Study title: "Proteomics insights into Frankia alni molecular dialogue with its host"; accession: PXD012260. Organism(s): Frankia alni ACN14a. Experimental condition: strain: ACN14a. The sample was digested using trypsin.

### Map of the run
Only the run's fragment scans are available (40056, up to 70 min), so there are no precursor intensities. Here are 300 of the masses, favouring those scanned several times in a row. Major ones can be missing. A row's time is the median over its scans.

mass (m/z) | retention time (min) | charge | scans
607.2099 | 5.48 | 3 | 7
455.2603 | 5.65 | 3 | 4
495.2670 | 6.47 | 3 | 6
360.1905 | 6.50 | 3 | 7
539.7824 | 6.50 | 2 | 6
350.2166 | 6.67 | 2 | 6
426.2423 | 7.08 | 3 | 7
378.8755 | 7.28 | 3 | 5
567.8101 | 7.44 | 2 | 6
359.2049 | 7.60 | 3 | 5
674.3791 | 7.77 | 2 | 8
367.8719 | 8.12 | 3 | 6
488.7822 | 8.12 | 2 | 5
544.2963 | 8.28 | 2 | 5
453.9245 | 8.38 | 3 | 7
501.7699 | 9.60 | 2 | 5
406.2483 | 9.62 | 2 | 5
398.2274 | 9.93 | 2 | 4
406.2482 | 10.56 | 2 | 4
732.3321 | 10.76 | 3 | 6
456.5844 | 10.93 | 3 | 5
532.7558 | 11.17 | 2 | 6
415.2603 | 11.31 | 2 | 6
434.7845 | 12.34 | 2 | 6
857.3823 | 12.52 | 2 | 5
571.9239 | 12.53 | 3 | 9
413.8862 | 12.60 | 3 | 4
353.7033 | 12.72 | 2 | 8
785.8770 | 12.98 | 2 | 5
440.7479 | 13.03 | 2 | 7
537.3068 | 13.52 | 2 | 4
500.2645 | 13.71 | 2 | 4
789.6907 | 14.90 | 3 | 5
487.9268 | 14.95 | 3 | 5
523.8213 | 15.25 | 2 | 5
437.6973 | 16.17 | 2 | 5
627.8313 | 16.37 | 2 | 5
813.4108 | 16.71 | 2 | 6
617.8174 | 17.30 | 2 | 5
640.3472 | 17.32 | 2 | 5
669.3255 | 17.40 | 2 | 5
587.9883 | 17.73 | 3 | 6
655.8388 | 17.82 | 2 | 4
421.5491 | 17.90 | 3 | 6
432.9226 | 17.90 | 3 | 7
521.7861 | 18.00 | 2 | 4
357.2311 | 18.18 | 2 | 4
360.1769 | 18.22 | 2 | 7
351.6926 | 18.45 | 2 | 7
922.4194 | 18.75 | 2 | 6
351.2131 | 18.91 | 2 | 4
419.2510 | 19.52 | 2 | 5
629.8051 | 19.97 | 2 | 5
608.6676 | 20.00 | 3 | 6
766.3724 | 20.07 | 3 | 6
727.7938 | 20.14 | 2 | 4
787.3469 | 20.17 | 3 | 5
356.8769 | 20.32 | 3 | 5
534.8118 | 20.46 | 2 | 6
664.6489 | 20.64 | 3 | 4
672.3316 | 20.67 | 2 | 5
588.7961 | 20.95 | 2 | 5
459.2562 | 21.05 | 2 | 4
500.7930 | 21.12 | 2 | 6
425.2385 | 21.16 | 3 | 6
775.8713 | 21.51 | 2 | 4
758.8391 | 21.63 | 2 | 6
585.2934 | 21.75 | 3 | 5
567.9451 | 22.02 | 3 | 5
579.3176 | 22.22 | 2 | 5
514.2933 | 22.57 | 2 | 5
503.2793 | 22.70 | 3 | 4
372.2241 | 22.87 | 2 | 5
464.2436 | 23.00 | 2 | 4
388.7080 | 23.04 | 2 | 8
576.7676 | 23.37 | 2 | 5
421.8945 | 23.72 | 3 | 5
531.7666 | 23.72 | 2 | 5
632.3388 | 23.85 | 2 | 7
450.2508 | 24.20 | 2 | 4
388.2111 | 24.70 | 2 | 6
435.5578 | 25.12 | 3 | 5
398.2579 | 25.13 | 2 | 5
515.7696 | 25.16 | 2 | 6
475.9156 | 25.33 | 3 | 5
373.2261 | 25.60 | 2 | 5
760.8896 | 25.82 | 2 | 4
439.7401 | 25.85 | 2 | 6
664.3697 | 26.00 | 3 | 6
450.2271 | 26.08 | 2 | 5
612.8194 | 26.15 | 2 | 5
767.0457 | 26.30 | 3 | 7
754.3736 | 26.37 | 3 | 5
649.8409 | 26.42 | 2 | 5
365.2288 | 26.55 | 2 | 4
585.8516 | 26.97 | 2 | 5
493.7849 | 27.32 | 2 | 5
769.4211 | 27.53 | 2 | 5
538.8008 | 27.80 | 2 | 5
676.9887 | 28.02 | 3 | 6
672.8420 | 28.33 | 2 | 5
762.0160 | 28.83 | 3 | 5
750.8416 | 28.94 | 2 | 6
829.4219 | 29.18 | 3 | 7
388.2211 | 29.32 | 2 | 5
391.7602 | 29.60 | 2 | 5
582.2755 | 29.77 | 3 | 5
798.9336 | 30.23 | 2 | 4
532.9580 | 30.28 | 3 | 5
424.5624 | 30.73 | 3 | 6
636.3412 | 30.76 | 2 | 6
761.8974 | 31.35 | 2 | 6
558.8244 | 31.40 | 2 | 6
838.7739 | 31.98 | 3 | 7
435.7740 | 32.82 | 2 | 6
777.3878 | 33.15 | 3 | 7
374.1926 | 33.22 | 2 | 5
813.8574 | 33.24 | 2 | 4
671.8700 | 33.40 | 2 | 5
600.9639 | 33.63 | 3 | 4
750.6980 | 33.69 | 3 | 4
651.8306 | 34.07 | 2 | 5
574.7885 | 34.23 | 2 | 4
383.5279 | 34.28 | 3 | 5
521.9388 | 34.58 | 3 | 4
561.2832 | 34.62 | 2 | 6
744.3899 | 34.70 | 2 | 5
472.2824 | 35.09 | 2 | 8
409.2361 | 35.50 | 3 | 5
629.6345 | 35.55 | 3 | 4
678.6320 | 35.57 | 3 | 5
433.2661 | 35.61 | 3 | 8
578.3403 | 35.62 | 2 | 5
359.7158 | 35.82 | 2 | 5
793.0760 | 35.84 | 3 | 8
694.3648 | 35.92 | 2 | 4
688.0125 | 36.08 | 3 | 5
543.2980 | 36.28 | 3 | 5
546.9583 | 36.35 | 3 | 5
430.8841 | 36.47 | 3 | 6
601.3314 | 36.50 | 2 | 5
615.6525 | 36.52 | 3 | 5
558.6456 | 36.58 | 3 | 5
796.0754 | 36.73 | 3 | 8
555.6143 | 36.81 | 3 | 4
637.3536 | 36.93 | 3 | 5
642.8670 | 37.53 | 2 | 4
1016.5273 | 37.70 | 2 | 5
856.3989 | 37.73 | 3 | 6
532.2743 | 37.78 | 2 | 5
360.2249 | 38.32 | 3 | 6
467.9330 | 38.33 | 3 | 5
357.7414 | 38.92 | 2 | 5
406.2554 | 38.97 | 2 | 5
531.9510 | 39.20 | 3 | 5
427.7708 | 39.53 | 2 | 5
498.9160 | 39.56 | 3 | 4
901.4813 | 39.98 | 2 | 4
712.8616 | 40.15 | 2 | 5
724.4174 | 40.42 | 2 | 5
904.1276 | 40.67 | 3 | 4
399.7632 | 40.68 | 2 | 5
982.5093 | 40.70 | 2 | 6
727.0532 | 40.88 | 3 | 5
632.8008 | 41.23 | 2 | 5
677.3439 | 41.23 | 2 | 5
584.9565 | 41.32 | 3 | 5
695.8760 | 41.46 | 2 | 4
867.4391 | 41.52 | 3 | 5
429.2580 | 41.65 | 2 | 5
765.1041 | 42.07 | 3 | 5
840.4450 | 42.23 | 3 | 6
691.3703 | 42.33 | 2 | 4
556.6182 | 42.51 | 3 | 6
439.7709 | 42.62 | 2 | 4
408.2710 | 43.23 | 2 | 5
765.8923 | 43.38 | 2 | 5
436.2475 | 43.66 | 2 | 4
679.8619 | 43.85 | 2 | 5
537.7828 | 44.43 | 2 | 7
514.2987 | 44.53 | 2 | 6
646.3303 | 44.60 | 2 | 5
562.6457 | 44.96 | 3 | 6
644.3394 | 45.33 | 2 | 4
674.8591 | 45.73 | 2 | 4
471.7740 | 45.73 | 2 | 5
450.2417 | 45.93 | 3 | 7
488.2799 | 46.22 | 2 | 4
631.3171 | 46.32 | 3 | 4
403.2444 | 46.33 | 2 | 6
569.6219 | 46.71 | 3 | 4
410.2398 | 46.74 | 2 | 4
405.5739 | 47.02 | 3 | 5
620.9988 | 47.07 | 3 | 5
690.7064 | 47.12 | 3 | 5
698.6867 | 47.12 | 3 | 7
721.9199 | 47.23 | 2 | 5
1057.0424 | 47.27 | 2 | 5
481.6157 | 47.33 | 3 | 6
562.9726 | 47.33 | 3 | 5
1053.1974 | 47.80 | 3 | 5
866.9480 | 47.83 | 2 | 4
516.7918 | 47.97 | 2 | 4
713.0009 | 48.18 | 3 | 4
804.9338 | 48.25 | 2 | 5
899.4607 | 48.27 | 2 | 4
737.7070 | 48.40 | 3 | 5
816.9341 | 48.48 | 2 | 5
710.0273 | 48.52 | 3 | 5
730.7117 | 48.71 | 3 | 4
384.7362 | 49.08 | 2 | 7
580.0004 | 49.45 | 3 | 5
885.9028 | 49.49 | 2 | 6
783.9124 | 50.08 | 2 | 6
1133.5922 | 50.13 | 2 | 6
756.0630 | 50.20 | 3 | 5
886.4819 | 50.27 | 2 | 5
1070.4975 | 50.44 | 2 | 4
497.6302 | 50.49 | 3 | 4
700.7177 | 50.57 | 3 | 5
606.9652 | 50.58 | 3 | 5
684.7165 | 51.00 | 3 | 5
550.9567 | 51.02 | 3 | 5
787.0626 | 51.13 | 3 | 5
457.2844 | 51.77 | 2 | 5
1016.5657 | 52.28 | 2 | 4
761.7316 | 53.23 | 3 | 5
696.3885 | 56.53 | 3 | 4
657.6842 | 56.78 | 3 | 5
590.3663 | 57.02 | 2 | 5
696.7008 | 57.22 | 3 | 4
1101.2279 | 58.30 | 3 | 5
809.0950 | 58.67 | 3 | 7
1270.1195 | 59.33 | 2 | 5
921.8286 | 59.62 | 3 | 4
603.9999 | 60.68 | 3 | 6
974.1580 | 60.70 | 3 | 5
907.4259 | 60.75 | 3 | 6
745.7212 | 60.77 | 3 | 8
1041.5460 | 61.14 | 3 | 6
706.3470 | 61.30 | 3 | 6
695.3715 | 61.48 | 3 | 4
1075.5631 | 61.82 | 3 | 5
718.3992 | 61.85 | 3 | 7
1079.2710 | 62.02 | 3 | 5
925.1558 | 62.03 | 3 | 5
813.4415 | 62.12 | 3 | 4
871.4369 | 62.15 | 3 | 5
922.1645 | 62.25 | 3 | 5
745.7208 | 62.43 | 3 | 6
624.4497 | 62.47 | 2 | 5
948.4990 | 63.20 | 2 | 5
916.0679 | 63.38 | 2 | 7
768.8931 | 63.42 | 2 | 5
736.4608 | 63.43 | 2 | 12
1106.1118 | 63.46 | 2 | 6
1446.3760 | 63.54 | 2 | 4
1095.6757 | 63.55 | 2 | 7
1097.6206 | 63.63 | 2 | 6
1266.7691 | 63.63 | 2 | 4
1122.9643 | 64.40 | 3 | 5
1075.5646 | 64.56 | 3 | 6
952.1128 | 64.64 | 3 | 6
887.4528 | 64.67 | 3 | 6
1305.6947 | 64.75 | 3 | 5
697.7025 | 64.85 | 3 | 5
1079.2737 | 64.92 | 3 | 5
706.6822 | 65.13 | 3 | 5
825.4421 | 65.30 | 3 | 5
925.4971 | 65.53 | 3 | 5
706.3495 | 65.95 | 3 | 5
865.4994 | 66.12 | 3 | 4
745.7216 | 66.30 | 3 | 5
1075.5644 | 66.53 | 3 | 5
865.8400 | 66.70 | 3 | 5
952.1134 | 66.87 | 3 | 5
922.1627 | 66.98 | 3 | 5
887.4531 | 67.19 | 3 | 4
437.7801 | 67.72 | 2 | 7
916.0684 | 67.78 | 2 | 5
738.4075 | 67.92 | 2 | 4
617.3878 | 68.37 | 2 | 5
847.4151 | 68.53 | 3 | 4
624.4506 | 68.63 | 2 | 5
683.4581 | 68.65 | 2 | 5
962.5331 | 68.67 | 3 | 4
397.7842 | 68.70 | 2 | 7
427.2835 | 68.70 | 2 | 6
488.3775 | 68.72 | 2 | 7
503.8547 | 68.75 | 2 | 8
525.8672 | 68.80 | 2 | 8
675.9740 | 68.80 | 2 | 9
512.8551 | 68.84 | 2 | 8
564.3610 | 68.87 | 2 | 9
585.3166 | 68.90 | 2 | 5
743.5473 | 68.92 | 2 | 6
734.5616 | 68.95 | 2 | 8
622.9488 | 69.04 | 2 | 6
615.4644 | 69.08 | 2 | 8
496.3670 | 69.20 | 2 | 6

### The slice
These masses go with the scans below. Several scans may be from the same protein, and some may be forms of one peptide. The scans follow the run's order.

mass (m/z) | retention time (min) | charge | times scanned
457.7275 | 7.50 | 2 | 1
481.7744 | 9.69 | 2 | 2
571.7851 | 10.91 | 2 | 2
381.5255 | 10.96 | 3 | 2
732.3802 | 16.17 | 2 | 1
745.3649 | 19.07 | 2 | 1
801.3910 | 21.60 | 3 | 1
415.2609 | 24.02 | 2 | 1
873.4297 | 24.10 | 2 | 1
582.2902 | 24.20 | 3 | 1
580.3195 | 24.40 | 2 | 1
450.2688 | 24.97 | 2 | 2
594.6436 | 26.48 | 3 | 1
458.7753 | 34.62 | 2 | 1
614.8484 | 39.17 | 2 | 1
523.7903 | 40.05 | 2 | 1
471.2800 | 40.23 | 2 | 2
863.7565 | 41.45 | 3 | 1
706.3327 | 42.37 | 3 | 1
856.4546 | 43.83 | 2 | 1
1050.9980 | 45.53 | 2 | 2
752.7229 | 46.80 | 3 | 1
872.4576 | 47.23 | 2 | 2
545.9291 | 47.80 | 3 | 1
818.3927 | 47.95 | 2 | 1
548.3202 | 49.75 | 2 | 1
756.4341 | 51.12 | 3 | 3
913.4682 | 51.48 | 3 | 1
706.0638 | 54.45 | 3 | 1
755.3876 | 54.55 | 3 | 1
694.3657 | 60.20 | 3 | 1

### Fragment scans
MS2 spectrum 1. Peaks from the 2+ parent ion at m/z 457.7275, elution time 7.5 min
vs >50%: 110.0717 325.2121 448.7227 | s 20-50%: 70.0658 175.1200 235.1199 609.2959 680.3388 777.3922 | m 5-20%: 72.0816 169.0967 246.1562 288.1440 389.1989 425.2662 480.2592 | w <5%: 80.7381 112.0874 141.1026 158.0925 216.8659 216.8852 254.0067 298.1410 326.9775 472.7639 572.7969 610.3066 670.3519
What each peak is: 175.1200: y1, 246.1562: y2, 480.2592: y4, 609.2959: y5, 680.3388: y6, 777.3922: y7, 389.1989: y7(2+), 235.1199: b2, 158.0925: y1-17, 288.1440: b3-18, 448.7227: p-18(2+), 141.1026: internal-PA-28, 169.0967: internal-PA, 298.1410: internal-PAE, 70.0658: P immonium, 110.0717: H immonium, 112.0874: R-17 immonium
Best candidate: HPAEYAAR (firm)
Source protein: Heme chaperone HemW (FRAAL2005, Q0RP79)

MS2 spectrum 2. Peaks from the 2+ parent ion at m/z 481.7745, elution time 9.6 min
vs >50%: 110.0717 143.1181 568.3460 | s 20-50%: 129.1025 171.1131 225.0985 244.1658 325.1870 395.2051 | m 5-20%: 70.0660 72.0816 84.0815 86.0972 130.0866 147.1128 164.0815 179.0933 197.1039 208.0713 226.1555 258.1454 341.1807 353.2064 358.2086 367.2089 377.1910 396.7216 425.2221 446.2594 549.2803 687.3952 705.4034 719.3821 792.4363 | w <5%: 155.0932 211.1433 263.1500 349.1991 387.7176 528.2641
What each peak is: 147.1128: y1, 244.1658: y2, 358.2086: y3, 568.3460: y5, 705.4034: y6, 353.2064: y6(2+), 792.4363: y7, 396.7216: y7(2+), 446.2594: y8(2+), 171.1131: b2, 258.1454: b3, 395.2051: b4, 719.3821: b7, 129.1025: y1-18, 130.0866: y1-17, 226.1555: y2-18, 341.1807: y3-17, 387.7176: y7-18(2+), 377.1910: b4-18, 143.1181: a2, 367.2089: a4, 197.1039: internal-SH-28, 211.1433: internal-PI, 225.0985: internal-SH, 325.1870: internal-PIN, 70.0660: P immonium, 72.0816: V immonium, 84.0815: K-17 immonium, 86.0972: L/I immonium, 110.0717: H immonium
Best candidate: AVSHPINPK (firm)
Source protein: Leucine-binding protein domain-containing protein (FRAAL5631, Q0RE48)

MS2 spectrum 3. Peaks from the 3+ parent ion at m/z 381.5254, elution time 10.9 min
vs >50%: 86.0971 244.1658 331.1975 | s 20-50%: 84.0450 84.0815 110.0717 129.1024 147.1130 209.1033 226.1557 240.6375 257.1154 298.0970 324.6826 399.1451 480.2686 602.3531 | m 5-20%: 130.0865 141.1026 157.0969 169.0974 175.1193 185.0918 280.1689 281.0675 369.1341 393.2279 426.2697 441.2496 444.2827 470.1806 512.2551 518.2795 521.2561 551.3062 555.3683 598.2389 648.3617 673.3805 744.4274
What each peak is: 147.1130: y1, 244.1658: y2, 331.1975: y3, 444.2827: y4, 602.3531: y6, 673.3805: y7, 744.4274: y8, 441.2496: y9(2+), 521.2561: y10(2+), 399.1451: b3, 470.1806: b4, 598.2389: b6, 129.1024: y1-18, 130.0865: y1-17, 226.1557: y2-18, 157.0969: y3-18(2+), 426.2697: y4-18, 512.2551: y10-18(2+), 185.0918: internal-SP, 209.1033: internal-HA, 298.0970: internal-C[Carbamidomethyl]H, 369.1341: internal-C[Carbamidomethyl]HA, 84.0815: K-17 immonium, 86.0971: L/I immonium, 110.0717: H immonium
Best candidate: TC[Carbamidomethyl]HAAGTLSPK (firm)
Source protein: Leucine-binding protein domain-containing protein (FRAAL5631, Q0RE48)

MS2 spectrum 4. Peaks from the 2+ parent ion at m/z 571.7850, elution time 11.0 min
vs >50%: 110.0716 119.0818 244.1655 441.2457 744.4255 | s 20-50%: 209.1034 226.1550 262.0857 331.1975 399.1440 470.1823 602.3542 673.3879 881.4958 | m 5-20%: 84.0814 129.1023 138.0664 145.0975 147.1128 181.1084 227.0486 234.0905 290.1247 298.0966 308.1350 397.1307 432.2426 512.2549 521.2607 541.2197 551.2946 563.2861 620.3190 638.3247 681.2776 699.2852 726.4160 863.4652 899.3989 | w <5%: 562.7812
The same neutral mass as scan 3, in a different charge state and at about the same time. The peaks in common include that scan's y1, y2, y3, y6, y7, y8, y9(2+) and y10(2+).
What each peak is: 147.1128: y1, 244.1655: y2, 331.1975: y3, 602.3542: y6, 673.3879: y7, 744.4255: y8, 441.2457: y9(2+), 521.2607: y10(2+), 262.0857: b2, 399.1440: b3, 470.1823: b4, 541.2197: b5, 699.2852: b7, 899.3989: b9, 129.1023: y1-18, 226.1550: y2-18, 726.4160: y8-18, 863.4652: y9-18, 432.2426: y9-18(2+), 512.2549: y10-18(2+), 681.2776: b7-18, 234.0905: a2, 562.7812: p-18(2+), 181.1084: internal-HA-28, 209.1034: internal-HA, 298.0966: internal-C[Carbamidomethyl]H, 84.0814: K-17 immonium, 110.0716: H immonium, 563.2861: p-18(2+) iso1
Best candidate: TC[Carbamidomethyl]HAAGTLSPK (firm)
Source protein: Leucine-binding protein domain-containing protein (FRAAL5631, Q0RE48)

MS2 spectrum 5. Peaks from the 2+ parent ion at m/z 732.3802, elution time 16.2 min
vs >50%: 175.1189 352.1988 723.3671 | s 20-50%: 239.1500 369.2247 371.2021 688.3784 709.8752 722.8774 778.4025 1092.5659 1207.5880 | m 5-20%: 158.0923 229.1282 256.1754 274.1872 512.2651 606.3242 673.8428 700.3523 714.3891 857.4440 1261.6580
What each peak is: no assignments
Best candidate: none found
Seems to contain ions of: VRDNSITATTASAR (2+), giving 175.1189: y1, 256.1754: b2, 371.2021: b3, 606.3242: y6, 778.4025: y8, 857.4440: b8, 1092.5659: y11, 1207.5880: y12

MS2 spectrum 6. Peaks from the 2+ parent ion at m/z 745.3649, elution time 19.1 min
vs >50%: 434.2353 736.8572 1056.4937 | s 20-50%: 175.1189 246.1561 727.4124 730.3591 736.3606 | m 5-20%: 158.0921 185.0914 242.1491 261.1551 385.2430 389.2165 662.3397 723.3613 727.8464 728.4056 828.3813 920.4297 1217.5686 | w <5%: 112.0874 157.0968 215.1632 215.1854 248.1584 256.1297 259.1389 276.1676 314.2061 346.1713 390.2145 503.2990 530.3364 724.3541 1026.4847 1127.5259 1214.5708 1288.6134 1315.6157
What each peak is: 175.1189: y1, 276.1676: y2, 434.2353: y4, 662.3397: y6, 920.4297: y8, 185.0914: b2, 256.1297: b3, 828.3813: b8, 1056.4937: b10, 1127.5259: b11, 1214.5708: b12, 1315.6157: b13, 158.0921: y1-17, 259.1389: y2-17, 346.1713: y3-17, 1217.5686: y11-17, 1288.6134: y12-17, 157.0968: a2, 736.3606: p-18(2+), 736.8572: p-17(2+), 112.0874: R-17 immonium
Best candidate: SPASAREELDASTR (firm)
Source protein: Heme chaperone HemW (FRAAL2005, Q0RP79)

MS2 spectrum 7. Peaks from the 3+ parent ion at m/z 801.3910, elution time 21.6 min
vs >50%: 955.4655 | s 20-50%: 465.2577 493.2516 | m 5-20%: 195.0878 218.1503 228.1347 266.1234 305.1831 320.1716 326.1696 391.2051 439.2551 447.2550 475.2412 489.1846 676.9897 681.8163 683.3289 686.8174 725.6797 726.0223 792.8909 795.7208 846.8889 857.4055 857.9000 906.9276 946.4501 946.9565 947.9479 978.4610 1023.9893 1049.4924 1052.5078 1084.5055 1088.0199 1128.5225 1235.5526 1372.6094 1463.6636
What each peak is: 218.1503: y2, 305.1831: y3, 447.2550: y5, 1235.5526: y11, 1372.6094: y12, 686.8174: y12(2+), 792.8909: y14(2+), 857.4055: y15(2+), 906.9276: y16(2+), 955.4655: y17(2+), 1023.9893: y18(2+), 1052.5078: y19(2+), 1088.0199: y20(2+), 725.6797: y20(3+), 228.1347: b3, 493.2516: b6, 978.4610: b18(2+), 1049.4924: b20(2+), 1128.5225: b22(2+), 946.4501: y17-18(2+), 946.9565: y17-17(2+), 475.2412: b6-18, 1084.5055: b21-17(2+), 465.2577: a6, 795.7208: p-17(3+), 195.0878: internal-GH, 266.1234: internal-AGH, 326.1696: internal-PVE, 439.2551: internal-PVEL, 857.9000: y15(2+) iso1
Best candidate: GGIAGHPVELVHC[Carbamidomethyl]NERNDAASAK (firm)
Source protein: Leucine-binding protein domain-containing protein (FRAAL5631, Q0RE48)

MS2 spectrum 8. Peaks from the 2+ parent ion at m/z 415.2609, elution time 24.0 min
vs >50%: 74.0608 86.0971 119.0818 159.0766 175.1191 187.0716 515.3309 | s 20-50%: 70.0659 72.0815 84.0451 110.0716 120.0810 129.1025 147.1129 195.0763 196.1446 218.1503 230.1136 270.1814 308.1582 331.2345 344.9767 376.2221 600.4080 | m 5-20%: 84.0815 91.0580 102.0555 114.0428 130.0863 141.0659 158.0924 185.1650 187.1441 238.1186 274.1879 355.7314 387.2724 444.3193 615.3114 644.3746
What each peak is: 147.1129: y1, 218.1503: y2, 331.2345: y3, 444.3193: y4, 600.4080: y6, 230.1136: b2, 129.1025: y1-18, 130.0863: y1-17, 74.0608: a1, 270.1814: internal-GVI, 72.0815: V immonium, 84.0451: Q-17 immonium, 84.0815: K-17 immonium, 86.0971: L/I immonium
Best candidate: TQGVILAK (firm)
Source protein: 4-hydroxy-tetrahydrodipicolinate synthase (dapA, Q0RDU6)

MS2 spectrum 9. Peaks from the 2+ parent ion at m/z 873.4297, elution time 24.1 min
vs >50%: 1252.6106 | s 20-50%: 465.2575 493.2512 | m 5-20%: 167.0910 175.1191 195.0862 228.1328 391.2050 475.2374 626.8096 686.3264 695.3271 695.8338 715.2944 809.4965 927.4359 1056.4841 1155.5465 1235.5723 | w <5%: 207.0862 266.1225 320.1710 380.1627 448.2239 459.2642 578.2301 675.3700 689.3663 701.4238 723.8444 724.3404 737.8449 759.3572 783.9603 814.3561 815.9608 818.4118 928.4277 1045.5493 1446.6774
What each peak is: 175.1191: y1, 578.2301: y4, 715.2944: y5, 814.3561: y6, 927.4359: y7, 1056.4841: y8, 1155.5465: y9, 1252.6106: y10, 626.8096: y10(2+), 695.3271: y11(2+), 1446.6774: y12, 723.8444: y12(2+), 759.3572: y13(2+), 228.1328: b3, 493.2512: b6, 689.3663: b8, 818.4118: b9, 1235.5723: y10-17, 686.3264: y11-18(2+), 475.2374: b6-18, 465.2575: a6, 167.0910: internal-GH-28, 195.0862: internal-GH, 266.1225: internal-AGH, 391.2050: internal-GHPV, 695.8338: y11(2+) iso1, 724.3404: y12(2+) iso1
Best candidate: GGIAGHPVELVHC[Carbamidomethyl]NER as its M+1 isotope (firm)
Source protein: Leucine-binding protein domain-containing protein (FRAAL5631, Q0RE48)

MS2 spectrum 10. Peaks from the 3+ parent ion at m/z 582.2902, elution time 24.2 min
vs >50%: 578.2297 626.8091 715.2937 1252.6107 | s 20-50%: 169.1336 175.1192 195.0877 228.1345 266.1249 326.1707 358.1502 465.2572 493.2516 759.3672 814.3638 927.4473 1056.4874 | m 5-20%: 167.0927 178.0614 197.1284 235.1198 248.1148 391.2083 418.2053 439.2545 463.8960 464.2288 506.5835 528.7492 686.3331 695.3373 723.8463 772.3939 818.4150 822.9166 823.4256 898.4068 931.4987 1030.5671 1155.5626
Against scan 7, this peptide measures about 657.30 Da lighter. Recurring here: that scan's b3 and b6. Shifted by that mass, divided by the ion's charge: that scan's y12 to 715.2937 (y5 here), y14(2+) to 464.2288 (y7(2+) here), y15(2+) to 528.7492 (y8(2+) here), y17(2+) to 626.8091 (y10(2+) here), y18(2+) to 695.3373 (y11(2+) here).
What each peak is: 175.1192: y1, 418.2053: y3, 578.2297: y4, 715.2937: y5, 358.1502: y5(2+), 814.3638: y6, 927.4473: y7, 464.2288: y7(2+), 1056.4874: y8, 528.7492: y8(2+), 1155.5626: y9, 1252.6107: y10, 626.8091: y10(2+), 695.3373: y11(2+), 723.8463: y12(2+), 759.3672: y13(2+), 506.5835: y13(3+), 228.1345: b3, 493.2516: b6, 818.4150: b9, 931.4987: b10, 1030.5671: b11, 686.3331: y11-18(2+), 465.2572: a6, 167.0927: internal-GH-28, 169.1336: internal-PV-28, 195.0877: internal-GH, 197.1284: internal-PV, 235.1198: internal-HP, 266.1249: internal-AGH, 326.1707: internal-PVE, 391.2083: internal-GHPV, 439.2545: internal-PVEL
Best candidate: GGIAGHPVELVHC[Carbamidomethyl]NER (firm)
Source protein: Leucine-binding protein domain-containing protein (FRAAL5631, Q0RE48)

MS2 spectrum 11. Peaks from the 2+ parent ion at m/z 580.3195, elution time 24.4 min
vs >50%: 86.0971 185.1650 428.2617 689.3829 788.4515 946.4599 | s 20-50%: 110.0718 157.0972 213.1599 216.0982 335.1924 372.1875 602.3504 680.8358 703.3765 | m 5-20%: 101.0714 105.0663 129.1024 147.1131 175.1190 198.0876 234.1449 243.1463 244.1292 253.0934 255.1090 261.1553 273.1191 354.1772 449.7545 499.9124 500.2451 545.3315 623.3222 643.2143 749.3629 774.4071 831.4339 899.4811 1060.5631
What each peak is: 147.1131: y1, 234.1449: y2, 335.1924: y3, 545.3315: y5, 602.3504: y6, 689.3829: y7, 788.4515: y8, 1060.5631: y11, 157.0972: b2, 244.1292: b3, 372.1875: b4, 899.4811: y9-17, 449.7545: y9-18(2+), 354.1772: b4-18, 129.1024: a2, 198.0876: internal-SQ-18, 216.0982: internal-SQ, 255.1090: internal-GSQ-18, 273.1191: internal-GSQ, 86.0971: L/I immonium, 101.0714: Q immonium
Best candidate: VGSQVSGPLTSK (firm)
Source protein: Leucine-binding protein domain-containing protein (FRAAL5631, Q0RE48)

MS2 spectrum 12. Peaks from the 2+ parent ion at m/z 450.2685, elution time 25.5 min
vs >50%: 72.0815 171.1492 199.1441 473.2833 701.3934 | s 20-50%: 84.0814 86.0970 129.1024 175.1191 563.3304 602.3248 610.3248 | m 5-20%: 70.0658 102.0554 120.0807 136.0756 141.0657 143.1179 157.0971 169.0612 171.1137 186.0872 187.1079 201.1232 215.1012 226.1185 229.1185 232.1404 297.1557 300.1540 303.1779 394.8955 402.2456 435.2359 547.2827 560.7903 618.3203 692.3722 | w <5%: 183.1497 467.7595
What each peak is: 175.1191: y1, 232.1404: y2, 303.1779: y3, 402.2456: y4, 473.2833: y5, 602.3248: y6, 701.3934: y7, 199.1441: b2, 171.1492: a2, 143.1179: internal-AV-28, 171.1137: internal-AV, 201.1232: internal-VE-28, 229.1185: internal-VE, 300.1540: internal-VEA, 72.0815: V immonium, 102.0554: E immonium
Best candidate: VVVEAVAGR (firm)
Source protein: 4-hydroxy-tetrahydrodipicolinate synthase (dapA, Q0RDU6)

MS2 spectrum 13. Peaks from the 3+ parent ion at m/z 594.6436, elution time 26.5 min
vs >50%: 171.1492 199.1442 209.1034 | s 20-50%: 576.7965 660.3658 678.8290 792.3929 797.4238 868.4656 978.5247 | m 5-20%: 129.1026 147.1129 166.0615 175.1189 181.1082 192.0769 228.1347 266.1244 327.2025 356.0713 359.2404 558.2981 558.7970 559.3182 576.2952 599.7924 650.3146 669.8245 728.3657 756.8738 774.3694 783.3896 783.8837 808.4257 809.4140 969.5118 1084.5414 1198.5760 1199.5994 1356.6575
What each peak is: 175.1189: y1, 359.2404: y3, 559.3182: y5, 660.3658: y6, 797.4238: y7, 868.4656: y8, 969.5118: y9, 1084.5414: y10, 1198.5760: y11, 599.7924: y11(2+), 650.3146: y12(2+), 1356.6575: y13, 678.8290: y13(2+), 728.3657: y14(2+), 756.8738: y15(2+), 792.3929: y16(2+), 199.1442: b2, 327.2025: b4, 669.8245: y13-18(2+), 783.3896: y16-18(2+), 783.8837: y16-17(2+), 171.1492: a2, 181.1082: internal-AH-28, 209.1034: internal-AH, 228.1347: internal-VAG
Best candidate: VVAGVGTNDTAHTAELAR (firm)
Source protein: 4-hydroxy-tetrahydrodipicolinate synthase (dapA, Q0RDU6)

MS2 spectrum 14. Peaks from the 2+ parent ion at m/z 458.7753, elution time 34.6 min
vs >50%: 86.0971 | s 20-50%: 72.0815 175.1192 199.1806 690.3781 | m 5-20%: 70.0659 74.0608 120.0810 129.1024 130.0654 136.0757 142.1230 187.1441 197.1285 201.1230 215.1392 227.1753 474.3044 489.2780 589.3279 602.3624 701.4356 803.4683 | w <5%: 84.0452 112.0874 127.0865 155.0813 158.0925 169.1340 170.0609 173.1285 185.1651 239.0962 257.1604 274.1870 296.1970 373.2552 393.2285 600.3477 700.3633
What each peak is: 175.1192: y1, 274.1870: y2, 373.2552: y3, 474.3044: y4, 589.3279: y5, 690.3781: y6, 803.4683: y7, 227.1753: b2, 158.0925: y1-17, 257.1604: y2-17, 393.2285: y7-18(2+), 199.1806: a2, 173.1285: internal-TV-28, 187.1441: internal-LT-28, 197.1285: internal-LT-18, 201.1230: internal-TV, 215.1392: internal-LT, 72.0815: V immonium, 74.0608: T immonium, 86.0971: L/I immonium, 112.0874: R-17 immonium
Best candidate: LLTDTVVR (firm)
Source protein: Heme chaperone HemW (FRAAL2005, Q0RP79)

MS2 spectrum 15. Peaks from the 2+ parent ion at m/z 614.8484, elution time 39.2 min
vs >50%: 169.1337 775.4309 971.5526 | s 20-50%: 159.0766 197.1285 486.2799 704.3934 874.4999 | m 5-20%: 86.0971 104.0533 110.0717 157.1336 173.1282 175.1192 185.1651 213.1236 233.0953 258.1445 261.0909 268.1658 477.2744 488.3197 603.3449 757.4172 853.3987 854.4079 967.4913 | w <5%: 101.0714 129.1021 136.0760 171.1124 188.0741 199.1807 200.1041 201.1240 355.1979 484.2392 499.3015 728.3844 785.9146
What each peak is: 175.1192: y1, 488.3197: y4, 603.3449: y5, 704.3934: y6, 775.4309: y7, 874.4999: y8, 971.5526: y9, 486.2799: y9(2+), 159.0766: b2, 258.1445: b3, 355.1979: b4, 757.4172: y7-18, 477.2744: y9-18(2+), 169.1337: internal-VP-28, 171.1124: internal-VA, 197.1285: internal-VP, 268.1658: internal-PVA, 484.2392: internal-PVATD, 86.0971: L/I immonium
Best candidate: TGVPVATDTLVR (firm)
Source protein: 4-hydroxy-tetrahydrodipicolinate synthase (dapA, Q0RDU6)

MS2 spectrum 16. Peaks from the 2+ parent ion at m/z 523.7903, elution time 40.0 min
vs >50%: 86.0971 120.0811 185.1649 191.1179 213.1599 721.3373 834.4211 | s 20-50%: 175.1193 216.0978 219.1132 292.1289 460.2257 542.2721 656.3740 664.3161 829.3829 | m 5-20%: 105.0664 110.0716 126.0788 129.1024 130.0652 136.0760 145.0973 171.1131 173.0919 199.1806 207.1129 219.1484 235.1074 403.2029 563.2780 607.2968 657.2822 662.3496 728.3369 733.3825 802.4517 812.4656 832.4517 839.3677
What each peak is: 175.1193: y1, 403.2029: y5, 460.2257: y6, 607.2968: y7, 664.3161: y8, 721.3373: y9, 834.4211: y10, 213.1599: b2, 185.1649: a2, 171.1131: internal-IG, 86.0971: L/I immonium, 120.0811: F immonium
Best candidate: VLIGGFGGGGGR (firm)
Source protein: CobQ/CobB/MinD/ParA nucleotide binding domain-containing protein (FRAAL5218, Q0RF96)

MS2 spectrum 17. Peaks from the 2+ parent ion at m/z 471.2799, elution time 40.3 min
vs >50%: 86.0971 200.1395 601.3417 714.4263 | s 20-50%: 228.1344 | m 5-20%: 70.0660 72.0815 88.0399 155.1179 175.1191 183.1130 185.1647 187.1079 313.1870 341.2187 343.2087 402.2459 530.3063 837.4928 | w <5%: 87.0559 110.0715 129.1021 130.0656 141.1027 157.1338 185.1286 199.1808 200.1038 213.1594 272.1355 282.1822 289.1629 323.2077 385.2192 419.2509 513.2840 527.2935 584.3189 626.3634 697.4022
What each peak is: 175.1191: y1, 289.1629: y2, 402.2459: y3, 530.3063: y4, 601.3417: y5, 714.4263: y6, 228.1344: b2, 341.2187: b3, 272.1355: y2-17, 385.2192: y3-17, 584.3189: y5-17, 697.4022: y6-17, 323.2077: b3-18, 87.0559: a1, 200.1395: a2, 157.1338: internal-LA-28, 185.1286: internal-LA, 200.1038: internal-AQ, 313.1870: internal-LAQ, 86.0971: L/I immonium
Best candidate: NLLAQLNR (firm)
Source protein: Leucine-binding protein domain-containing protein (FRAAL5631, Q0RE48)

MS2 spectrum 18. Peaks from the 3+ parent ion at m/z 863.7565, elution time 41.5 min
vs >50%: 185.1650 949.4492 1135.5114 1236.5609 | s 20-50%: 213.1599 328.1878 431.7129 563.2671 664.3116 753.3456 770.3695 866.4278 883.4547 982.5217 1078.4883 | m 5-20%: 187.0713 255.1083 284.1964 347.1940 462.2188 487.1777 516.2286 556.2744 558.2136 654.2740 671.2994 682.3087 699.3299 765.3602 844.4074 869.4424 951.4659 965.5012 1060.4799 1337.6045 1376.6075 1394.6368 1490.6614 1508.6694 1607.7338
What each peak is: 347.1940: y3, 462.2188: y4, 563.2671: y5, 664.3116: y6, 765.3602: y7, 431.7129: y8(2+), 949.4492: y9, 1078.4883: y10, 1135.5114: y11, 1236.5609: y12, 1337.6045: y13, 1394.6368: y14, 1508.6694: y15, 1607.7338: y16, 213.1599: b2, 328.1878: b3, 699.3299: b7, 770.3695: b8, 883.4547: b9, 982.5217: b10, 844.4074: y8-18, 1060.4799: y10-18, 1376.6075: y14-18, 1490.6614: y15-18, 682.3087: b7-17, 753.3456: b8-17, 866.4278: b9-17, 965.5012: b10-17, 185.1650: a2, 187.0713: internal-DA, 284.1964: internal-ALV, 516.2286: internal-PTTTD
Best candidate: LVDAGNEALVVNGTTGESPTTTDAEK (firm)
Source protein: 4-hydroxy-tetrahydrodipicolinate synthase (dapA, Q0RDU6)

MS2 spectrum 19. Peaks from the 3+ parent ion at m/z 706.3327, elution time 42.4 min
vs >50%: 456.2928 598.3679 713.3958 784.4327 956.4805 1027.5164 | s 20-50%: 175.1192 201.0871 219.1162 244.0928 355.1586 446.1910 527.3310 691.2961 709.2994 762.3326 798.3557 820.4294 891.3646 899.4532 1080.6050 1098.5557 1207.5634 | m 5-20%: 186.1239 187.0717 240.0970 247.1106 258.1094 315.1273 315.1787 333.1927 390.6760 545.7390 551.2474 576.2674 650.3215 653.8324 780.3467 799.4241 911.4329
What each peak is: 175.1192: y1, 456.2928: y4, 527.3310: y5, 598.3679: y6, 713.3958: y7, 784.4327: y8, 899.4532: y9, 956.4805: y10, 1027.5164: y11, 1098.5557: y12, 247.1106: b2, 576.2674: b5, 691.2961: b6, 762.3326: b7, 219.1162: a2, 187.0717: internal-DA, 201.0871: internal-AE, 240.0970: internal-EQ-18, 244.0928: internal-AGD, 258.1094: internal-EQ, 315.1273: internal-AAGD, 355.1586: internal-DAAP
Best candidate: M[Oxidation]VSELDAEQAAGDADAAPALR (firm)
Source protein: Leucine-binding protein domain-containing protein (FRAAL5631, Q0RE48)

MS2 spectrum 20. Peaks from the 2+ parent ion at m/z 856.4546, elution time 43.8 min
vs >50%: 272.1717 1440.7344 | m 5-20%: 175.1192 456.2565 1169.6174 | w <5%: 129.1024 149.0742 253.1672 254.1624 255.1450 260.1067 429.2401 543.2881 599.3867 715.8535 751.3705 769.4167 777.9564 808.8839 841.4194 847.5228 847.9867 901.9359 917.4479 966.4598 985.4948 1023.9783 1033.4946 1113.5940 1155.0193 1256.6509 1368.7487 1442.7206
What each peak is: 175.1192: y1, 272.1717: y2, 543.2881: y5, 1256.6509: y12, 1442.7206: y14, 456.2565: b4, 769.4167: b7, 1169.6174: b11, 1440.7344: b14, 254.1624: y2-18, 255.1450: y2-17, 253.1672: b2-17
Best candidate: LRADLAEATLDVGDPR (good)
Source protein: 4-hydroxy-tetrahydrodipicolinate synthase (dapA, Q0RDU6)

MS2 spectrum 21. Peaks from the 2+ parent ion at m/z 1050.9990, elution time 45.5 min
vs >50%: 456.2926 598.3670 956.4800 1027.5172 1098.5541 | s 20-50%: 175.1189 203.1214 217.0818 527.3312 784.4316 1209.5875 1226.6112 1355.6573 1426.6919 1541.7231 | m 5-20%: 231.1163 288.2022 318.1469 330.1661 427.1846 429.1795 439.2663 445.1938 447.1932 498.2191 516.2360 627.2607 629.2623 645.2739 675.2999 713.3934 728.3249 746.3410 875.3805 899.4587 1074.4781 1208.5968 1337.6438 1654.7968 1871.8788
Relative to scan 19, the neutral mass is about 15.99 Da lighter. The peaks in common include that scan's y5, y6, y7, y8, y9, y10, y11 and y12. Moved by the same mass: that scan's b2 to 231.1163, b6 to 675.2999, b7 to 746.3410.
What each peak is: 175.1189: y1, 288.2022: y2, 456.2926: y4, 527.3312: y5, 598.3670: y6, 713.3934: y7, 784.4316: y8, 899.4587: y9, 956.4800: y10, 1027.5172: y11, 1098.5541: y12, 1226.6112: y13, 1355.6573: y14, 1426.6919: y15, 1541.7231: y16, 1654.7968: y17, 231.1163: b2, 318.1469: b3, 447.1932: b4, 675.2999: b6, 746.3410: b7, 875.3805: b8, 1074.4781: b10, 439.2663: y4-17, 1208.5968: y13-18, 1209.5875: y13-17, 1337.6438: y14-18, 429.1795: b4-18, 728.3249: b7-18, 203.1214: a2, 217.0818: internal-SE, 330.1661: internal-SEL, 445.1938: internal-SELD
Best candidate: MVSELDAEQAAGDADAAPALR (firm)
Source protein: Leucine-binding protein domain-containing protein (FRAAL5631, Q0RE48)

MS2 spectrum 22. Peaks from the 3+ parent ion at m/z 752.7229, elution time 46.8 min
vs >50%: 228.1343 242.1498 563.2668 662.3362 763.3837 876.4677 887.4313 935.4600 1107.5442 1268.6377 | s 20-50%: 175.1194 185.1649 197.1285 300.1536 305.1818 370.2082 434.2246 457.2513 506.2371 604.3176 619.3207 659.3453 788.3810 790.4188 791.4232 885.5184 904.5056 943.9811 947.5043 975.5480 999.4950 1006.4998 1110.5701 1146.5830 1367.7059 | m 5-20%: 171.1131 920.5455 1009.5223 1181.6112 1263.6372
What each peak is: 305.1818: y3, 434.2246: y4, 563.2668: y5, 662.3362: y6, 763.3837: y7, 876.4677: y8, 947.5043: y9, 1110.5701: y10, 1181.6112: y11, 1268.6377: y12, 1367.7059: y13, 887.4313: y17(2+), 943.9811: y18(2+), 242.1498: b3, 370.2082: b4, 1146.5830: b12, 935.4600: y18-17(2+), 999.4950: y19-17(2+), 171.1131: internal-AV, 228.1343: internal-VQ
Best candidate: AAVQLGPDHVSAYALTVEEGTK (firm)
Source protein: Heme chaperone HemW (FRAAL2005, Q0RP79)
Probably mixed in: ELGVTAFEGAEVQR (2+), giving 175.1194: y1, 300.1536: b3, 659.3453: y6, 1006.4998: y9, 1107.5442: y10, 1263.6372: y12

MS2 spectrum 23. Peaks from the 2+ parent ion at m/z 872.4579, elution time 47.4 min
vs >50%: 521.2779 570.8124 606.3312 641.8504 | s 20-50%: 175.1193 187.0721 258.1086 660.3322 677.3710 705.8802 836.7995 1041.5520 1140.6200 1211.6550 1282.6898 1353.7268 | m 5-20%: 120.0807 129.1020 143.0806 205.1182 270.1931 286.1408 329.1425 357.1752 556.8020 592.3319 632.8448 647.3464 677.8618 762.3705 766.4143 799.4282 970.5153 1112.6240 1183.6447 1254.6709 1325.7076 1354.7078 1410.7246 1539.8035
What each peak is: 205.1182: y2, 270.1931: b2, 766.4143: b8, 970.5153: b10, 1041.5520: b11, 521.2779: b11(2+), 1140.6200: b12, 570.8124: b12(2+), 1211.6550: b13, 606.3312: b13(2+), 1282.6898: b14, 641.8504: b14(2+), 1353.7268: b15, 677.3710: b15(2+), 705.8802: b16(2+), 1539.8035: b17, 632.8448: b14-18(2+), 1112.6240: a12, 143.0806: internal-AA, 187.0721: internal-GE, 258.1086: internal-AGE, 286.1408: internal-GEV, 357.1752: internal-AGEV, 120.0807: F immonium
Best candidate: RLPSGPSAGFAVAAAGEVS (firm)
Source protein: 4-hydroxy-tetrahydrodipicolinate synthase (dapA, Q0RDU6)

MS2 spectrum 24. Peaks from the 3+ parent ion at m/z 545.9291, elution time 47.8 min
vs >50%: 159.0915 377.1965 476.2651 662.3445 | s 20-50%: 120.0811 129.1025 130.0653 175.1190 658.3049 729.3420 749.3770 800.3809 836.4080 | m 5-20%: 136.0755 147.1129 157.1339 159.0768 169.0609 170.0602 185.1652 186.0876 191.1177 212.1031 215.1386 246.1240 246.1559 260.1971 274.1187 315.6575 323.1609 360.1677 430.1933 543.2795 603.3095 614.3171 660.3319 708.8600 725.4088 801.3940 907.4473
What each peak is: 175.1190: y1, 246.1559: y2, 377.1965: y3, 476.2651: y4, 662.3445: y5, 749.3770: y6, 836.4080: y7, 907.4473: y8, 430.1933: b4, 658.3049: b6, 729.3420: b7, 800.3809: b8, 360.1677: y3-17, 323.1609: y5-17(2+), 169.0609: b2-18, 159.0768: a2, 246.1240: internal-SW-28, 274.1187: internal-SW, 159.0915: W immonium
Best candidate: DAKDDLAASSWVMAR (firm)
Source protein: 4-hydroxy-tetrahydrodipicolinate synthase (dapA, Q0RDU6)

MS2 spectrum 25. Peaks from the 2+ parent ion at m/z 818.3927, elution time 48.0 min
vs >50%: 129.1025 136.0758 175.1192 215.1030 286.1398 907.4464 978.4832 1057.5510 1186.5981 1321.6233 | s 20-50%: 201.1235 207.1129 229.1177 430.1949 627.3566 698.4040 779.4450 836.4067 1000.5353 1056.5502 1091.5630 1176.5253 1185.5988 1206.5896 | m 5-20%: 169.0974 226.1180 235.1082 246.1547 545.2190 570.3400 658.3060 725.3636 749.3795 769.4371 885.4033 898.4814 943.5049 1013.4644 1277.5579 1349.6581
Same neutral mass as scan 24, in a different charge state and at about the same time. Recurring here: that scan's b4, b6, y1, y2, y6, y7 and y8.
What each peak is: 175.1192: y1, 246.1547: y2, 749.3795: y6, 836.4067: y7, 907.4464: y8, 978.4832: y9, 1091.5630: y10, 1206.5896: y11, 1321.6233: y12, 725.3636: y13(2+), 430.1949: b4, 545.2190: b5, 658.3060: b6
Best candidate: DAKDDLAASSWVMAR (firm)
Source protein: 4-hydroxy-tetrahydrodipicolinate synthase (dapA, Q0RDU6)

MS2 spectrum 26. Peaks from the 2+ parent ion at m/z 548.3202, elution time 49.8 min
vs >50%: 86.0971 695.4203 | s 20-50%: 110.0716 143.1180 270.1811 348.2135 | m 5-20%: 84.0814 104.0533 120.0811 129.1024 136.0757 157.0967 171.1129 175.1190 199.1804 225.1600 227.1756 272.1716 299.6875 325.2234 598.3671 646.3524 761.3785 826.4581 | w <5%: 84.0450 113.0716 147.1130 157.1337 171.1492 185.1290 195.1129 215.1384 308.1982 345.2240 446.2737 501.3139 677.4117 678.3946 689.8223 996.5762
What each peak is: 175.1190: y1, 345.2240: y3, 501.3139: y5, 598.3671: y6, 299.6875: y6(2+), 695.4203: y7, 348.2135: y7(2+), 826.4581: y8, 157.0967: b2, 270.1811: b3, 678.3946: y7-17, 129.1024: a2, 143.1180: internal-GL-28, 171.1129: internal-GL, 195.1129: internal-PP, 86.0971: L/I immonium, 104.0533: M immonium
Best candidate: VGLMPPGVGLR (firm)
Source protein: CobQ/CobB/MinD/ParA nucleotide binding domain-containing protein (FRAAL5218, Q0RF96)

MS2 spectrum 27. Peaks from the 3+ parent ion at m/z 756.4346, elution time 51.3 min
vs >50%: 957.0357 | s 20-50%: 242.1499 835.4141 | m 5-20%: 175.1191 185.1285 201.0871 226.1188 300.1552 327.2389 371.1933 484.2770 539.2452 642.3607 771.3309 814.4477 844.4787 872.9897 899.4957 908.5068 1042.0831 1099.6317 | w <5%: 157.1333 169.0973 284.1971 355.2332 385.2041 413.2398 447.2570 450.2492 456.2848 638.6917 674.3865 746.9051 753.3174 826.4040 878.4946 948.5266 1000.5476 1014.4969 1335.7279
What each peak is: 175.1191: y1, 642.3607: y6, 814.4477: y8, 1335.7279: y13, 844.4787: y16(2+), 872.9897: y17(2+), 908.5068: y18(2+), 957.0357: y19(2+), 1042.0831: y21(2+), 185.1285: b2, 242.1499: b3, 355.2332: b4, 899.4957: y18-18(2+), 948.5266: y19-17(2+), 157.1333: a2, 327.2389: a4, 169.0973: internal-PA, 226.1188: internal-PAG, 371.1933: internal-AEVA
Best candidate: LAGLPAGPVRPPLVDATPAEVAR (good)
Source protein: 4-hydroxy-tetrahydrodipicolinate synthase (dapA, Q0RDU6)
Probably mixed in: AEVIAIPPGTADMTPQVQTAQK (3+), giving 201.0871: b2, 300.1552: b3, 413.2398: b4, 447.2570: y4, 484.2770: b5, 674.3865: y6, 1000.5476: y9

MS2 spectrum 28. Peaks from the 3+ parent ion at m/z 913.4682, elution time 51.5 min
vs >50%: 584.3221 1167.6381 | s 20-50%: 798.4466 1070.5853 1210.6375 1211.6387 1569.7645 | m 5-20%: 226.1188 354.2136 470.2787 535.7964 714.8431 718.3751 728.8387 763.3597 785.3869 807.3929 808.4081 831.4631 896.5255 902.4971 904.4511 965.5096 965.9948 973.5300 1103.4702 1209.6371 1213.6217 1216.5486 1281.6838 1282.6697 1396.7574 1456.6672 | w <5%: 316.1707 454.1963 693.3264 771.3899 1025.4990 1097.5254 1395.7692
What each peak is: 718.3751: y6, 831.4631: y7, 902.4971: y8, 973.5300: y9, 1070.5853: y10, 535.7964: y10(2+), 1167.6381: y11, 584.3221: y11(2+), 965.5096: y19(2+), 226.1188: b2, 354.2136: b3, 807.3929: b8, 904.4511: b9, 693.3264: b14(2+), 1456.6672: b15, 728.8387: b15(2+), 1569.7645: b16, 785.3869: b16(2+), 454.1963: internal-PPDGS
Best candidate: PQKPPDGSPPPDDGALPPAALAELTER as its M+2 isotope (good)
Source protein: Heme chaperone HemW (FRAAL2005, Q0RP79)

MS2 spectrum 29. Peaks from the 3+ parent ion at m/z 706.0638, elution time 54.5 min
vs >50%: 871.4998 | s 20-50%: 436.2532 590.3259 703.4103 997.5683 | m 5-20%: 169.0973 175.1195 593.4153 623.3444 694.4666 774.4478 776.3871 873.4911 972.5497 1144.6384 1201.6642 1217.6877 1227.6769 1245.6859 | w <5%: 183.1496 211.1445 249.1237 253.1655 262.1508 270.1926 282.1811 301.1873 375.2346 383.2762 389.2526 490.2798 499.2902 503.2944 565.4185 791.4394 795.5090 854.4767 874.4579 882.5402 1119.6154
What each peak is: 175.1195: y1, 262.1508: y2, 375.2346: y3, 503.2944: y4, 590.3259: y5, 703.4103: y6, 774.4478: y7, 871.4998: y8, 436.2532: y8(2+), 972.5497: y9, 1119.6154: y10, 270.1926: b2, 383.2762: b3, 593.4153: b5, 694.4666: b6, 795.5090: b7, 882.5402: b8, 997.5683: b9, 499.2902: b9(2+), 1144.6384: b10, 1245.6859: b11, 623.3444: b11(2+), 854.4767: y8-17, 253.1655: b2-17, 389.2526: b7-18(2+), 490.2798: b9-18(2+), 1227.6769: b11-18, 565.4185: a5, 1217.6877: a11, 169.0973: internal-PA, 183.1496: internal-IP-28, 211.1445: internal-IP, 249.1237: internal-FT, 282.1811: internal-PAI
Best candidate: IRIPITTSDFTPAISQLSR (firm)
Source protein: Leucine-binding protein domain-containing protein (FRAAL5631, Q0RE48)

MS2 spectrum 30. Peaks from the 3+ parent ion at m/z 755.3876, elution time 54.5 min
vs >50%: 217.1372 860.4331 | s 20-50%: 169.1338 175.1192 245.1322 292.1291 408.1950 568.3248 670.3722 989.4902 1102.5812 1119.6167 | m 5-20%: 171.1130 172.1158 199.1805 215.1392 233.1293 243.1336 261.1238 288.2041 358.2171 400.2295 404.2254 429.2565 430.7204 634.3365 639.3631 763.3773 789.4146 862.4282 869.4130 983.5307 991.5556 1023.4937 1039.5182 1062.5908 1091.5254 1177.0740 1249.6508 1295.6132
What each peak is: 175.1192: y1, 404.2254: y4, 634.3365: y6, 763.3773: y7, 860.4331: y8, 430.7204: y8(2+), 1023.4937: y9, 1295.6132: y12, 245.1322: b2, 358.2171: b3, 217.1372: a2, 429.2565: internal-MIIA
Best candidate: LMIIAPTGTAGTNYPEMVASAR (good)
Source protein: Leucine-binding protein domain-containing protein (FRAAL5631, Q0RE48)

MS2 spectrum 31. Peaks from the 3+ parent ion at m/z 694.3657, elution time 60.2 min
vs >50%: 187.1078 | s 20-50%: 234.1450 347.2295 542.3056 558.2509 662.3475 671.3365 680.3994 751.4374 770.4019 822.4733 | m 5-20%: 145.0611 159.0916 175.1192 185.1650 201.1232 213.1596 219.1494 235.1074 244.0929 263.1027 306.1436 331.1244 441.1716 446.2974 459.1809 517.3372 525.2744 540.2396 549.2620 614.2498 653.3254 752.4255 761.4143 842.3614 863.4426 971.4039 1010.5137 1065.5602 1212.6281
What each peak is: 234.1450: y2, 347.2295: y3, 446.2974: y4, 517.3372: y5, 680.3994: y6, 751.4374: y7, 822.4733: y8, 1065.5602: y10, 1212.6281: y11, 145.0611: b2, 331.1244: b4, 459.1809: b6, 558.2509: b7, 671.3365: b8, 770.4019: b9, 441.1716: b6-18, 540.2396: b7-18, 653.3254: b8-18, 185.1650: internal-VL-28, 201.1232: internal-IS, 213.1596: internal-VL, 235.1074: internal-AY, 244.0929: internal-DQ, 263.1027: internal-FD, 306.1436: internal-AAY
Best candidate: SGADGAVLVVFDQAAYAVISK (firm)
Source protein: Leucine-binding protein domain-containing protein (FRAAL5631, Q0RE48)

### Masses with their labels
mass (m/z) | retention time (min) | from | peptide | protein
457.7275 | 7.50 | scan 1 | HPAEYAAR | Heme chaperone HemW (Q0RP79)
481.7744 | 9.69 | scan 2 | AVSHPINPK | Leucine-binding protein domain-containing protein (Q0RE48)
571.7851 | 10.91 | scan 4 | TC[Carbamidomethyl]HAAGTLSPK | Leucine-binding protein domain-containing protein (Q0RE48)
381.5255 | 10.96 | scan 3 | TC[Carbamidomethyl]HAAGTLSPK | Leucine-binding protein domain-containing protein (Q0RE48)
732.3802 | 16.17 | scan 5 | unknown | -
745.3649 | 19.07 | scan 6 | SPASAREELDASTR | Heme chaperone HemW (Q0RP79)
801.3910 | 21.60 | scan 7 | GGIAGHPVELVHC[Carbamidomethyl]NERNDAASAK | Leucine-binding protein domain-containing protein (Q0RE48)
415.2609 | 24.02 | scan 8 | TQGVILAK | dapA
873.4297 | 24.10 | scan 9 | GGIAGHPVELVHC[Carbamidomethyl]NER as its M+1 isotope | Leucine-binding protein domain-containing protein (Q0RE48)
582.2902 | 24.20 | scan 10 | GGIAGHPVELVHC[Carbamidomethyl]NER | Leucine-binding protein domain-containing protein (Q0RE48)
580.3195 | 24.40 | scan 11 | VGSQVSGPLTSK | Leucine-binding protein domain-containing protein (Q0RE48)
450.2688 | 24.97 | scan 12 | VVVEAVAGR | dapA
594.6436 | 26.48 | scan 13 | VVAGVGTNDTAHTAELAR | dapA
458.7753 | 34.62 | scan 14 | LLTDTVVR | Heme chaperone HemW (Q0RP79)
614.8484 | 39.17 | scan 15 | TGVPVATDTLVR | dapA
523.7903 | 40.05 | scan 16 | VLIGGFGGGGGR | CobQ/CobB/MinD/ParA nucleotide binding domain-containing protein (Q0RF96)
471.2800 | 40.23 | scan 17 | NLLAQLNR | Leucine-binding protein domain-containing protein (Q0RE48)
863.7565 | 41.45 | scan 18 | LVDAGNEALVVNGTTGESPTTTDAEK | dapA
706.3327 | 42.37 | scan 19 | M[Oxidation]VSELDAEQAAGDADAAPALR | Leucine-binding protein domain-containing protein (Q0RE48)
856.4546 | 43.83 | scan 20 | LRADLAEATLDVGDPR | dapA
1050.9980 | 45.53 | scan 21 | MVSELDAEQAAGDADAAPALR | Leucine-binding protein domain-containing protein (Q0RE48)
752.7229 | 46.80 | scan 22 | AAVQLGPDHVSAYALTVEEGTK | Heme chaperone HemW (Q0RP79)
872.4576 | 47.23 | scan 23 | RLPSGPSAGFAVAAAGEVS | dapA
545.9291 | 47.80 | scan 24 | DAKDDLAASSWVMAR | dapA
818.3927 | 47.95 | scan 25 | DAKDDLAASSWVMAR | dapA
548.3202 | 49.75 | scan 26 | VGLMPPGVGLR | CobQ/CobB/MinD/ParA nucleotide binding domain-containing protein (Q0RF96)
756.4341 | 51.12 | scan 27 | LAGLPAGPVRPPLVDATPAEVAR | dapA
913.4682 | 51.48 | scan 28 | PQKPPDGSPPPDDGALPPAALAELTER as its M+2 isotope | Heme chaperone HemW (Q0RP79)
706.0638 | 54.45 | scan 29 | IRIPITTSDFTPAISQLSR | Leucine-binding protein domain-containing protein (Q0RE48)
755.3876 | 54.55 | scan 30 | LMIIAPTGTAGTNYPEMVASAR | Leucine-binding protein domain-containing protein (Q0RE48)
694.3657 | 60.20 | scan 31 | SGADGAVLVVFDQAAYAVISK | Leucine-binding protein domain-containing protein (Q0RE48)

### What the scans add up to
- Scans 1, 6, 14, 22 and 28: 5 peptides of Heme chaperone HemW (FRAAL2005, Q0RP79). These scans cover residues 2-28, 214-235, 318-325, 331-344 and 399-406 of its 411 residues.
- Scans 2, 3, 4, 7, 9, 10, 11, 17, 19, 21, 29, 30 and 31: 10 peptides of Leucine-binding protein domain-containing protein (FRAAL5631, Q0RE48). These scans cover residues 56-77, 87-109, 210-258, 265-275, 308-328 and 346-365 of its 428 residues.
- Scans 8, 12, 13, 15, 18, 20, 23, 24, 25 and 27: 9 peptides of 4-hydroxy-tetrahydrodipicolinate synthase (dapA, Q0RDU6). These scans cover residues 27-52, 58-66, 69-86, 135-146, 158-172, 240-247, 252-290 and 296-314 of its 314 residues.
- Scans 16 and 26: 2 peptides of CobQ/CobB/MinD/ParA nucleotide binding domain-containing protein (FRAAL5218, Q0RF96). These scans cover residues 291-302 and 338-348 of its 564 residues.